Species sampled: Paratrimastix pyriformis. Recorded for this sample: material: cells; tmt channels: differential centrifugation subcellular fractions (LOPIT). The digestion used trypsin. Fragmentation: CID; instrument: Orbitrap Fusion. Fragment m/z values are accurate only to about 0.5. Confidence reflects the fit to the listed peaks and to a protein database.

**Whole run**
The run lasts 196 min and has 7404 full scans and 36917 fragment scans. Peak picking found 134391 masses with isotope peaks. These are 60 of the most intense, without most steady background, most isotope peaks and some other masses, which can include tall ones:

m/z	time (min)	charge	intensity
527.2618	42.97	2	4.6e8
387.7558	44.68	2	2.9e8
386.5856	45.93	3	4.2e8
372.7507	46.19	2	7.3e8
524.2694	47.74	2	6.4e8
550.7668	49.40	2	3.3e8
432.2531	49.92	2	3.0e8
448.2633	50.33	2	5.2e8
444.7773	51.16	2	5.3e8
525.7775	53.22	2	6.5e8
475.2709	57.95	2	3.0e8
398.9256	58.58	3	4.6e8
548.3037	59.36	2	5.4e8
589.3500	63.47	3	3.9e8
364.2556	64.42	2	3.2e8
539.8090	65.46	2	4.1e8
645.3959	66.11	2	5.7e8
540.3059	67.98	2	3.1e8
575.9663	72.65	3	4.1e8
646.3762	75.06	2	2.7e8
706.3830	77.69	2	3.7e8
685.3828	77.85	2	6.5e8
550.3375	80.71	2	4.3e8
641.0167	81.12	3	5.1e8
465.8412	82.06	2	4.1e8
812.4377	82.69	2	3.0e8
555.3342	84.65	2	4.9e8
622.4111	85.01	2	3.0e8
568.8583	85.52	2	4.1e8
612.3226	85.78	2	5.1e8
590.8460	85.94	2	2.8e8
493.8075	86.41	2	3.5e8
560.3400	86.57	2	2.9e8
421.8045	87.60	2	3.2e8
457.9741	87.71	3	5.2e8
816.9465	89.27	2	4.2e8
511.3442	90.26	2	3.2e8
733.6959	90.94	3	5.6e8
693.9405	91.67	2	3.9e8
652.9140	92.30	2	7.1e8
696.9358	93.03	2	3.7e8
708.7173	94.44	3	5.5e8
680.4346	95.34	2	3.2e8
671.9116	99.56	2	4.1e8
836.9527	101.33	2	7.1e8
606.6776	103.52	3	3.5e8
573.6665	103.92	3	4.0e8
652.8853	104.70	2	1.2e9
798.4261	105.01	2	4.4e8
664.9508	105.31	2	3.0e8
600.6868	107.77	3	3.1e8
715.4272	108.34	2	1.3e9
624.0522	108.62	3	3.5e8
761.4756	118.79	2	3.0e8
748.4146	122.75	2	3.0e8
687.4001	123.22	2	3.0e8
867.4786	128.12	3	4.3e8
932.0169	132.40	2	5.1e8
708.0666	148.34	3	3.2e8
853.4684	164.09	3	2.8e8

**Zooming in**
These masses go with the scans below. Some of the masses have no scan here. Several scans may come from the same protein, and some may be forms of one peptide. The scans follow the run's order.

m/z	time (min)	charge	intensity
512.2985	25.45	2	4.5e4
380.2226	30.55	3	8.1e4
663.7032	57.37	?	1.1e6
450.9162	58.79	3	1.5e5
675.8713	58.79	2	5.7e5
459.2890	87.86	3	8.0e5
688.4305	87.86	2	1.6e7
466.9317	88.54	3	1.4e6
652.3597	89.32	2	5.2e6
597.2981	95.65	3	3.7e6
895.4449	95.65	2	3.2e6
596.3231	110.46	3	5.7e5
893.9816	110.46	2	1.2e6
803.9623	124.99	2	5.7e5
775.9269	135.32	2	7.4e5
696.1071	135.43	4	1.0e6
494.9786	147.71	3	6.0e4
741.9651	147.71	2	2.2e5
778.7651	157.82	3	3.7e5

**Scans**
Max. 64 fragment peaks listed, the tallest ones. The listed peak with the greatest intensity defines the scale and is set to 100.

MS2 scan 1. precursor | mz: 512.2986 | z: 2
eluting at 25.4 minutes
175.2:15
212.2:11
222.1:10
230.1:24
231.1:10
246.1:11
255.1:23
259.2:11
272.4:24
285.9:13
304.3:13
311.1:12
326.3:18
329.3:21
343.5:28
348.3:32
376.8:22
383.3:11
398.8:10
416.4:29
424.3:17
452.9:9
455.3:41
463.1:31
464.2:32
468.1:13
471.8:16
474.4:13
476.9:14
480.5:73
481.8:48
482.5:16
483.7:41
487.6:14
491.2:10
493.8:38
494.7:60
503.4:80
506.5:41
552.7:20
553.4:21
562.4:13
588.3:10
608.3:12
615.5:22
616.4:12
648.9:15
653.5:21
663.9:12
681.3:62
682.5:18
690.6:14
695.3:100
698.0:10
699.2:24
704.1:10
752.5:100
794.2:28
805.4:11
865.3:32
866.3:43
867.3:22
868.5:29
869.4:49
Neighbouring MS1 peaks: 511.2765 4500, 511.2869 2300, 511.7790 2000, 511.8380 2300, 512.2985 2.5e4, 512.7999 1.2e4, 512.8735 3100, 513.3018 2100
Candidate: (+229.16)-VSHQAPR
Certainty: 98%
Peak annotations: 175.2 is y_1, 272.4 is y_2, 326.3 is y_3-17, 329.3 is b_1, 343.5 is y_3, 348.3 is y_6^2, 416.4 is b_2, 503.4 is precursor-18^2, 553.4 is b_3, 608.3 is y_5, 681.3 is b_4, 682.5 is b_4 13C, 695.3 is y_6, 752.5 is b_5

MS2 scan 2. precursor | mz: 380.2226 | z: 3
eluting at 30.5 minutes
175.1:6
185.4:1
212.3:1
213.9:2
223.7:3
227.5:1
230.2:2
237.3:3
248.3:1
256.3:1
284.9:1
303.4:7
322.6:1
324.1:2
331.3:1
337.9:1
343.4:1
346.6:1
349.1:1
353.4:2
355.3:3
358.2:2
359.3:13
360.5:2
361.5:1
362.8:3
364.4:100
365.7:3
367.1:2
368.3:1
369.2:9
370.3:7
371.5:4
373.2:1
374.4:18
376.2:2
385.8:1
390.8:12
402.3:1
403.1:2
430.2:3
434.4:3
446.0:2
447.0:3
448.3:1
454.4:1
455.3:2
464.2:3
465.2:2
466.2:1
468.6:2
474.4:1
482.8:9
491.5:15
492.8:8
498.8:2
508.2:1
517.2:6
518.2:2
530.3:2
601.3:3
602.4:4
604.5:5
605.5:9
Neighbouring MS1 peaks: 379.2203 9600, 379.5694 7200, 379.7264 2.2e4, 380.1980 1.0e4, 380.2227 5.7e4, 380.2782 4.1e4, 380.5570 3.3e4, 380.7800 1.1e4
Candidate: (+229.16)-EASPRPPR
Certainty: 60%
Peak annotations: 175.1 is y_1, 355.3 is y_6^2, 359.3 is b_1, 369.2 is y_3, 374.4 is precursor-18^3, 390.8 is y_7^2, 430.2 is b_2, 434.4 is b_6^2, 482.8 is b_7^2, 517.2 is b_3, 518.2 is b_3 13C

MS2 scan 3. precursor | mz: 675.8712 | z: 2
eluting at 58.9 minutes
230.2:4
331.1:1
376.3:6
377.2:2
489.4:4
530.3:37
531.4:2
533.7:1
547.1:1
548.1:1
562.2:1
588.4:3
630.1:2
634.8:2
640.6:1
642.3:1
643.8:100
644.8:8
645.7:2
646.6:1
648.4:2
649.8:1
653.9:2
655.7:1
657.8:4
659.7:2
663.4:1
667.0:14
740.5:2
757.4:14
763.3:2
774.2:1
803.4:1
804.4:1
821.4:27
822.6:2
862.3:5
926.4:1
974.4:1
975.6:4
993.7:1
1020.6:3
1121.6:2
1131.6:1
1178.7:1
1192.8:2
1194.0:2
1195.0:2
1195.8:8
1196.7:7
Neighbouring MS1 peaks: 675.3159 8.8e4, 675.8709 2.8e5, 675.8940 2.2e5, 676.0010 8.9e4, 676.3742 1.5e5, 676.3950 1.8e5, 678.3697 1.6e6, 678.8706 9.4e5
Candidate: (+229.16)-M(+15.99)ISEDPGK(+229.16)
Certainty: 99%
Peak annotations: 376.3 is y_1, 530.3 is y_3, 531.4 is y_3 13C, 667.0 is precursor-18^2, 757.4 is y_5-17, 821.4 is b_5, 975.6 is b_7

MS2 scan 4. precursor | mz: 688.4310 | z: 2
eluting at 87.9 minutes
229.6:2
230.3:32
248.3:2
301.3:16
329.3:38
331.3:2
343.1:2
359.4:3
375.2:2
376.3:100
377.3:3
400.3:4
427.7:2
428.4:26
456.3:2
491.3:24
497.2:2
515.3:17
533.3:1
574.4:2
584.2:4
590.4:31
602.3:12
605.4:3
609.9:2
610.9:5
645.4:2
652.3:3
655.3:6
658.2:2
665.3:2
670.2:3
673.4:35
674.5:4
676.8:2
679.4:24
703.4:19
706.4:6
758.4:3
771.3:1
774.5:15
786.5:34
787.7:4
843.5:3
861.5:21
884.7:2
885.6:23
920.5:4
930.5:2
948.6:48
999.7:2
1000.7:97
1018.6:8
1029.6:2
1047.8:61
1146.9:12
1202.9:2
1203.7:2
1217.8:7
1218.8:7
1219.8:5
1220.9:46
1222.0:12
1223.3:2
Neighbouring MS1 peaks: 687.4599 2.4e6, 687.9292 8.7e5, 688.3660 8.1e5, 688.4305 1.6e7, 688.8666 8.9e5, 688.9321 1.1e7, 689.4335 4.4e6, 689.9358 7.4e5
Candidate: (+229.16)-VVSSAIVDK(+229.16)
Certainty: 99%
Peak annotations: 301.3 is a_1, 329.3 is b_1, 376.3 is y_1, 377.3 is y_1 13C, 400.3 is a_2, 428.4 is b_2, 491.3 is y_2, 515.3 is b_3, 574.4 is a_4, 590.4 is y_3, 602.3 is b_4, 645.4 is a_5, 655.3 is b_5-18, 673.4 is b_5, 674.5 is b_5 13C, 679.4 is precursor-18^2, 703.4 is y_4, 758.4 is a_6, 774.5 is y_5, 786.5 is b_6, 787.7 is b_6 13C, 843.5 is y_6-18, 861.5 is y_6, 885.6 is b_7, 930.5 is y_7-18, 948.6 is y_7, 1000.7 is b_8, 1029.6 is y_8-18, 1047.8 is y_8

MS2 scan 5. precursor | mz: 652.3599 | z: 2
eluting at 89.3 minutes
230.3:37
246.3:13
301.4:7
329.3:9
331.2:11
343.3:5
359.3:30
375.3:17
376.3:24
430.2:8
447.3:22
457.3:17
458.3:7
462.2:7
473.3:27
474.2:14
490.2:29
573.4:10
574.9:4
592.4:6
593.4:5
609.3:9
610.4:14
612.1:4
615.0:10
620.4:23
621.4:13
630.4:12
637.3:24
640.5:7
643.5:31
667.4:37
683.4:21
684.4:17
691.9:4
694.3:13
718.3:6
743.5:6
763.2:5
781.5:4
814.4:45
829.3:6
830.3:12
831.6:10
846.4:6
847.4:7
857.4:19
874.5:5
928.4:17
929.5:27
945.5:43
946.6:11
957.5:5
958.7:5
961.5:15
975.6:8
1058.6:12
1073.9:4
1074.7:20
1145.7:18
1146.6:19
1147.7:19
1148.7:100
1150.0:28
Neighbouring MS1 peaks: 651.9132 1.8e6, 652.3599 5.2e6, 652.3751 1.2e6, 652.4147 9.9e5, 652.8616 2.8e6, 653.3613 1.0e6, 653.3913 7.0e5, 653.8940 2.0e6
Candidate: (+229.16)-EMFGYAK(+229.16)
Certainty: 99%
Peak annotations: 331.2 is a_1, 359.3 is b_1, 376.3 is y_1, 430.2 is y_2-17, 447.3 is y_2, 462.2 is a_2, 473.3 is y_6^2 or b_2-17, 490.2 is b_2, 592.4 is y_3-18, 609.3 is a_3, 610.4 is y_3, 637.3 is b_3, 643.5 is precursor-18^2, 667.4 is y_4, 694.3 is b_4, 814.4 is y_5, 829.3 is a_5, 857.4 is b_5, 928.4 is b_6, 945.5 is y_6, 946.6 is y_6 13C

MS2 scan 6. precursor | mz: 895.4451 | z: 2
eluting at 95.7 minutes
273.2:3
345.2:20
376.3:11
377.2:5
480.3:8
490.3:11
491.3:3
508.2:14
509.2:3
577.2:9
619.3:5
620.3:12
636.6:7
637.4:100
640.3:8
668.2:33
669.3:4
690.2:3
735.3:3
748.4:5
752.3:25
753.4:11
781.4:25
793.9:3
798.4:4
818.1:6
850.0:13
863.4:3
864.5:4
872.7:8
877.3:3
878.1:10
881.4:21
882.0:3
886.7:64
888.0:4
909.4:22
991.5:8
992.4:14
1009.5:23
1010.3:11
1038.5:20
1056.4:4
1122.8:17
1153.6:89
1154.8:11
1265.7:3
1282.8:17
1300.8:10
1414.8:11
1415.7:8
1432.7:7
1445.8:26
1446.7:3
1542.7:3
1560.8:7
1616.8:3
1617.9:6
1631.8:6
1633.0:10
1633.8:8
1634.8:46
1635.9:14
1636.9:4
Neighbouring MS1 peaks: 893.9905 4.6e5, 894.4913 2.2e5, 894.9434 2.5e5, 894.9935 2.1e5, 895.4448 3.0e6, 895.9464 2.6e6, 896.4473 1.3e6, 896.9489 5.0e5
Candidate: (+229.16)-DYC(+57.02)IQEDFNK(+229.16)
Certainty: 99%
Peak annotations: 345.2 is b_1, 376.3 is y_1, 480.3 is a_2, 490.3 is y_2 or b_2-18, 508.2 is b_2, 509.2 is b_2 13C, 619.3 is y_3-18, 620.3 is y_3-17, 637.4 is y_3, 640.3 is a_3, 668.2 is b_3, 669.3 is b_3 13C, 735.3 is y_4-17, 752.3 is y_4, 781.4 is b_4, 863.4 is y_5-18, 864.5 is y_5-17, 881.4 is y_5, 886.7 is precursor-18^2, 909.4 is b_5, 991.5 is y_6-18, 992.4 is y_6-17, 1009.5 is y_6, 1010.3 is y_6 13C, 1038.5 is b_6, 1122.8 is y_7, 1153.6 is b_7, 1154.8 is b_7 13C, 1265.7 is y_8-17, 1282.8 is y_8, 1300.8 is b_8, 1414.8 is b_9, 1415.7 is b_9 13C, 1445.8 is y_9, 1446.7 is y_9 13C

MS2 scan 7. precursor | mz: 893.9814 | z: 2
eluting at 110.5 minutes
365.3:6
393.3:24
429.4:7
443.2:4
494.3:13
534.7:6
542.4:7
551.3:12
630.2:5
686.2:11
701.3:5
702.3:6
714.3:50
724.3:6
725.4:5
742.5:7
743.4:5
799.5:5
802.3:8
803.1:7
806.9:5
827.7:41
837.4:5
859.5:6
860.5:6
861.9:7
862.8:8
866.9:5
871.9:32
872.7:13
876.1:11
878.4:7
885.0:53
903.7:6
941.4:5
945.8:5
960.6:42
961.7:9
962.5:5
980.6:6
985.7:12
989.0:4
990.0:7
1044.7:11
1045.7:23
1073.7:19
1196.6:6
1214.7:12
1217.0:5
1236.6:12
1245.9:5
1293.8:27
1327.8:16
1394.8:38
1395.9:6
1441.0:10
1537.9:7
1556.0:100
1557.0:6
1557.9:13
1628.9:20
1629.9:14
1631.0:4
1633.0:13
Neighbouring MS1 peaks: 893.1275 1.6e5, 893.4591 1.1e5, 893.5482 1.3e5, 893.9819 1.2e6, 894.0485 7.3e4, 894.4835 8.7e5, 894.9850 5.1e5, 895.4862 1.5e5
Candidate: (+229.16)-YTGYIGTTQLLDGR
Certainty: 99%
Peak annotations: 365.3 is a_1, 393.3 is b_1, 494.3 is b_2, 551.3 is b_3, 701.3 is y_6, 714.3 is b_4, 799.5 is a_5, 802.3 is y_7, 827.7 is b_5, 885.0 is precursor-18^2, 903.7 is y_8, 960.6 is y_9, 961.7 is y_9 13C, 985.7 is b_7, 1073.7 is y_10, 1196.6 is b_9-18, 1214.7 is b_9, 1236.6 is y_11, 1293.8 is y_12, 1327.8 is b_10, 1394.8 is y_13, 1395.9 is y_13 13C, 1441.0 is b_11, 1537.9 is b_12-18, 1556.0 is b_12, 1557.0 is b_12 13C

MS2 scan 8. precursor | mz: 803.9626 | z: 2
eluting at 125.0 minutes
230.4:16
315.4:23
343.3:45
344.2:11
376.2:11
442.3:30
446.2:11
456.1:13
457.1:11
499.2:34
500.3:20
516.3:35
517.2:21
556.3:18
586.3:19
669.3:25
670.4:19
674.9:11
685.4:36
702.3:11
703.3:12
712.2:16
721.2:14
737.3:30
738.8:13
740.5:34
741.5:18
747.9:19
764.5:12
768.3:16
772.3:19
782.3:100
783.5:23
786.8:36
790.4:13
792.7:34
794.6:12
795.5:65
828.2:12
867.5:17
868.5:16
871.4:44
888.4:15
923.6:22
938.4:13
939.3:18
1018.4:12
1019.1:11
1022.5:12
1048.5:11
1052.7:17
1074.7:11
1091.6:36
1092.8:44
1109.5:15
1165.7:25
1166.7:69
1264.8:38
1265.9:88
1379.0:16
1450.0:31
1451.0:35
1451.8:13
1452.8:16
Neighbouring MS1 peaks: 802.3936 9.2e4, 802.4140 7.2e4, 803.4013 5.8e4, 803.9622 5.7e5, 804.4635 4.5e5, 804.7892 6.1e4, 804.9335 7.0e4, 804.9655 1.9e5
Candidate: (+229.16)-LVGGLASYTPPFR
Certainty: 80%
Peak annotations: 315.4 is a_1, 343.3 is b_1, 442.3 is b_2, 499.2 is b_3, 516.3 is y_4, 556.3 is b_4, 669.3 is b_5, 740.5 is b_6, 741.5 is b_6 13C, 867.5 is y_7, 938.4 is y_8, 1091.6 is b_9, 1165.7 is y_11, 1264.8 is y_12

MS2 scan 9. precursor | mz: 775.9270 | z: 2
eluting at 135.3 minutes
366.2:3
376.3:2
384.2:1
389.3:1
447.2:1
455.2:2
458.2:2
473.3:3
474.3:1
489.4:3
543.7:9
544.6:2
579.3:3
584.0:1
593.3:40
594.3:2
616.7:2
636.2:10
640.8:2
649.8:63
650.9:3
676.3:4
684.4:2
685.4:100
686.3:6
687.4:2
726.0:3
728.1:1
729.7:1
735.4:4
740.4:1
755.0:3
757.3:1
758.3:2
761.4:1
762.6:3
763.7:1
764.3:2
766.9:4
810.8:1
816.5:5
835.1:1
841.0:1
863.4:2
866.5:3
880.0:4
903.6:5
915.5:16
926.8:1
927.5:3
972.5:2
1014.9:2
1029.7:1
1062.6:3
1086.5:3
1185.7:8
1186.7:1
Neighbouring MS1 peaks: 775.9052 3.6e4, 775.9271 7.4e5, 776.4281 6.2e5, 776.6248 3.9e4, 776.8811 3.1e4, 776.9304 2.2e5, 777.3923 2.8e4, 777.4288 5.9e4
Candidate: (+229.16)-TGTPVMVGGGVLAY
Certainty: 99%
Peak annotations: 366.2 is y_3, 489.4 is b_3, 579.3 is y_6, 636.2 is y_7, 685.4 is b_5, 686.3 is b_5 13C, 735.4 is y_8, 766.9 is precursor-18^2, 816.5 is b_6, 866.5 is y_9, 915.5 is b_7, 1062.6 is y_11, 1086.5 is b_10, 1185.7 is b_11, 1186.7 is b_11 13C

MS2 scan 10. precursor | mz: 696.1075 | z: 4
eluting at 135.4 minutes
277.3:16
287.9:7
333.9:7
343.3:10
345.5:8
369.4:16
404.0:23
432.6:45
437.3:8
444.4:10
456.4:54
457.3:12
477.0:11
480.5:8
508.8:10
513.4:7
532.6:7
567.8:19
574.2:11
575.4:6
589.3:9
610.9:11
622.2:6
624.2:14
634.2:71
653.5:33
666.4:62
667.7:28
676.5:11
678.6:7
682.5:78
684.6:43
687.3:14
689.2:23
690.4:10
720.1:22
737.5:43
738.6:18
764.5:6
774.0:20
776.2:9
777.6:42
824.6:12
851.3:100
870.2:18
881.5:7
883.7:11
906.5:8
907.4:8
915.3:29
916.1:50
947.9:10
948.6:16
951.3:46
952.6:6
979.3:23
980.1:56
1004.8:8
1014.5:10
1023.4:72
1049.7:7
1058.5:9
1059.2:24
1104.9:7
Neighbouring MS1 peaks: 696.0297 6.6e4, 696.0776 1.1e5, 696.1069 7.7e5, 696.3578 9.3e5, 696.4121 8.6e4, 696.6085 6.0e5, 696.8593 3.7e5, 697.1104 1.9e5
Candidate: (+229.16)-IIPLASGAEFDAHVDELAEHFDR
Certainty: 99%
Peak annotations: 287.9 is y_4^2, 333.9 is b_4^2, 343.3 is b_1, 437.3 is y_3, 444.4 is y_7^2, 456.4 is b_2, 457.3 is b_2 13C, 480.5 is y_12^3, 508.8 is y_8^2, 567.8 is y_14^3, 574.2 is y_4, 610.9 is y_15^3, 653.5 is y_17^3, 666.4 is b_4, 682.5 is y_18^3, 684.6 is y_11^2, 720.1 is y_12^2, 737.5 is b_5, 738.6 is b_5 13C, 776.2 is y_21^3 or b_13^2, 777.6 is y_13^2, 824.6 is b_6, 851.3 is y_14^2, 881.5 is b_7, 883.7 is b_15^2, 906.5 is y_15-18^2, 915.3 is y_15^2, 947.9 is b_16^2, 951.3 is y_16^2, 952.6 is b_8, 979.3 is y_17^2, 1004.8 is b_17^2, 1023.4 is y_18^2, 1058.5 is y_19^2, 1104.9 is b_19^2

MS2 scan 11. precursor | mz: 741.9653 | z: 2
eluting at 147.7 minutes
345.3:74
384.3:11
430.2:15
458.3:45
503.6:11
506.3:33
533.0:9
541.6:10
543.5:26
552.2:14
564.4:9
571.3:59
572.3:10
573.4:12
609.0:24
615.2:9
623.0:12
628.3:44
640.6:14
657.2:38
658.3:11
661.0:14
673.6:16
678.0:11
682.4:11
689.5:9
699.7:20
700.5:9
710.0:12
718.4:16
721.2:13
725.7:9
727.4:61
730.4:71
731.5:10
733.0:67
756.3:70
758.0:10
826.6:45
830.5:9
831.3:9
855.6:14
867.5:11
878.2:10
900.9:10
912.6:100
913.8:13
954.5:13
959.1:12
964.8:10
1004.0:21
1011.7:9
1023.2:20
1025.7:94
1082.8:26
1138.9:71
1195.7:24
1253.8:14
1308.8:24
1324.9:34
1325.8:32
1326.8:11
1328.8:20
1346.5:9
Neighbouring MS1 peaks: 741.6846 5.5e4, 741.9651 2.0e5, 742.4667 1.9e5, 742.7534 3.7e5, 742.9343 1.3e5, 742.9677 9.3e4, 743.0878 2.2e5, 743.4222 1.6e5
Candidate: (+229.16)-DLLGVVQGALLR
Certainty: 99%
Peak annotations: 345.3 is b_1, 384.3 is y_3-17, 430.2 is a_2, 458.3 is b_2, 543.5 is a_3, 571.3 is b_3, 572.3 is b_3 13C, 628.3 is b_4, 657.2 is y_6, 658.3 is y_6 13C, 727.4 is b_5, 733.0 is precursor-18^2, 756.3 is y_7, 826.6 is b_6, 855.6 is y_8, 912.6 is y_9, 913.8 is y_9 13C, 954.5 is b_7, 1011.7 is b_8, 1025.7 is y_10, 1082.8 is b_9, 1138.9 is y_11, 1195.7 is b_10, 1308.8 is b_11

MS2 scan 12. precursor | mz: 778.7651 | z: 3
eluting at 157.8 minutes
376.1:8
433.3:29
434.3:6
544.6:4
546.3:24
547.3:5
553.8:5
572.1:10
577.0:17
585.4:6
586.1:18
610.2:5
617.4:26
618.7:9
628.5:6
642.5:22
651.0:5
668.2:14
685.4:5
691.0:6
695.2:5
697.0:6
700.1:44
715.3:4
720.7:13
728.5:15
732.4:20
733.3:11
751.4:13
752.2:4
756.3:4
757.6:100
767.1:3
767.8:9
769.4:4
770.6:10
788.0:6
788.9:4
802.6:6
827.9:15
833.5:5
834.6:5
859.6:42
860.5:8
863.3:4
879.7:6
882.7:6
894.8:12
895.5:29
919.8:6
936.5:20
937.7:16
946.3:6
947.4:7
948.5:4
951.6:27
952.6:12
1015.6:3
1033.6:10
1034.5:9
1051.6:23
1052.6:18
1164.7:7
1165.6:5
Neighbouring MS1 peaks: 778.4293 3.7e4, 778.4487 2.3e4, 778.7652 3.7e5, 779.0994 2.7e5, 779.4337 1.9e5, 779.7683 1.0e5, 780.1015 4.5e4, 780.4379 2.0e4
Candidate: (+229.16)-TLM(+15.99)ELLSHLDGFDALGK(+229.16)
Certainty: 99%
Peak annotations: 433.3 is y_2, 434.3 is y_2 13C, 546.3 is y_3, 547.3 is y_3 13C, 577.0 is b_8-18^2, 586.1 is b_8^2, 617.4 is y_4, 642.5 is b_9^2 or y_10-18^2, 700.1 is b_10^2, 728.5 is b_11^2, 732.4 is y_5, 733.3 is y_5 13C, 751.4 is y_12^2, 833.5 is b_5, 859.6 is b_13^2, 936.5 is y_7, 951.6 is b_15^2, 1015.6 is b_7-18, 1033.6 is b_7, 1051.6 is y_8, 1052.6 is y_8 13C, 1164.7 is y_9, 1165.6 is y_9 13C

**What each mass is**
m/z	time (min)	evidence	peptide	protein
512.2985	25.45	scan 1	(+229.16)-VSHQAPR	Ufm1-specific protease 2 (A0ABQ8USA4)
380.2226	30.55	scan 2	(+229.16)-EASPRPPR (uncertain)	Uncharacterized protein (A0ABQ8UNV4), if the peptide is right
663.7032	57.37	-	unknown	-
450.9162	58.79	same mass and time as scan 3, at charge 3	(+229.16)-M(+15.99)ISEDPGK(+229.16)	26S proteasome regulatory subunit S10B B (A0ABQ8UMN2)
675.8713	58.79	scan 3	(+229.16)-M(+15.99)ISEDPGK(+229.16)	26S proteasome regulatory subunit S10B B (A0ABQ8UMN2)
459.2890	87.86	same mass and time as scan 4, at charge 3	(+229.16)-VVSSAIVDK(+229.16)	26S proteasome regulatory subunit S10B B (A0ABQ8UMN2)
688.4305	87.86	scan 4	(+229.16)-VVSSAIVDK(+229.16)	26S proteasome regulatory subunit S10B B (A0ABQ8UMN2)
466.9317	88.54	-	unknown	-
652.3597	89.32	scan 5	(+229.16)-EMFGYAK(+229.16)	26S proteasome regulatory subunit S10B B (A0ABQ8UMN2)
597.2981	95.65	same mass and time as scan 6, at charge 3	(+229.16)-DYC(+57.02)IQEDFNK(+229.16)	26S proteasome regulatory subunit S10B B (A0ABQ8UMN2)
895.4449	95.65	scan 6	(+229.16)-DYC(+57.02)IQEDFNK(+229.16)	26S proteasome regulatory subunit S10B B (A0ABQ8UMN2)
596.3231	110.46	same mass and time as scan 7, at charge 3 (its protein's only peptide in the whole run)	(+229.16)-YTGYIGTTQLLDGR	TM2 domain-containing protein (A0ABQ8UH91) (rests on one peptide)
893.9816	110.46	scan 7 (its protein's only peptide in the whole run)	(+229.16)-YTGYIGTTQLLDGR	TM2 domain-containing protein (A0ABQ8UH91) (rests on one peptide)
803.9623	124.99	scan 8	(+229.16)-LVGGLASYTPPFR (uncertain)	Uncharacterized protein (A0ABQ8UNV4), if the peptide is right
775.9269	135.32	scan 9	(+229.16)-TGTPVMVGGGVLAY	Ufm1-specific protease 2 (A0ABQ8USA4)
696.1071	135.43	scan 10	(+229.16)-IIPLASGAEFDAHVDELAEHFDR	Ufm1-specific protease 2 (A0ABQ8USA4)
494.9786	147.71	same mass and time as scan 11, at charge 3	(+229.16)-DLLGVVQGALLR	Ufm1-specific protease 2 (A0ABQ8USA4)
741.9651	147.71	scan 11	(+229.16)-DLLGVVQGALLR	Ufm1-specific protease 2 (A0ABQ8USA4)
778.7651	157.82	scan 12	(+229.16)-TLM(+15.99)ELLSHLDGFDALGK(+229.16)	26S proteasome regulatory subunit S10B B (A0ABQ8UMN2)

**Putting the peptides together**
- Scans 1, 9, 10 and 11: 4 peptides of Ufm1-specific protease 2 (PAPYR_4349, A0ABQ8USA4). These scans cover residues 236-247, 539-575 and 585-591 of its 639 residues.
- Scans 3, 4, 5, 6 and 12: 5 peptides of 26S proteasome regulatory subunit S10B B (PAPYR_4116, A0ABQ8UMN2). These scans cover residues 122-129, 198-206, 217-223, 256-272 and 360-369 of its 389 residues.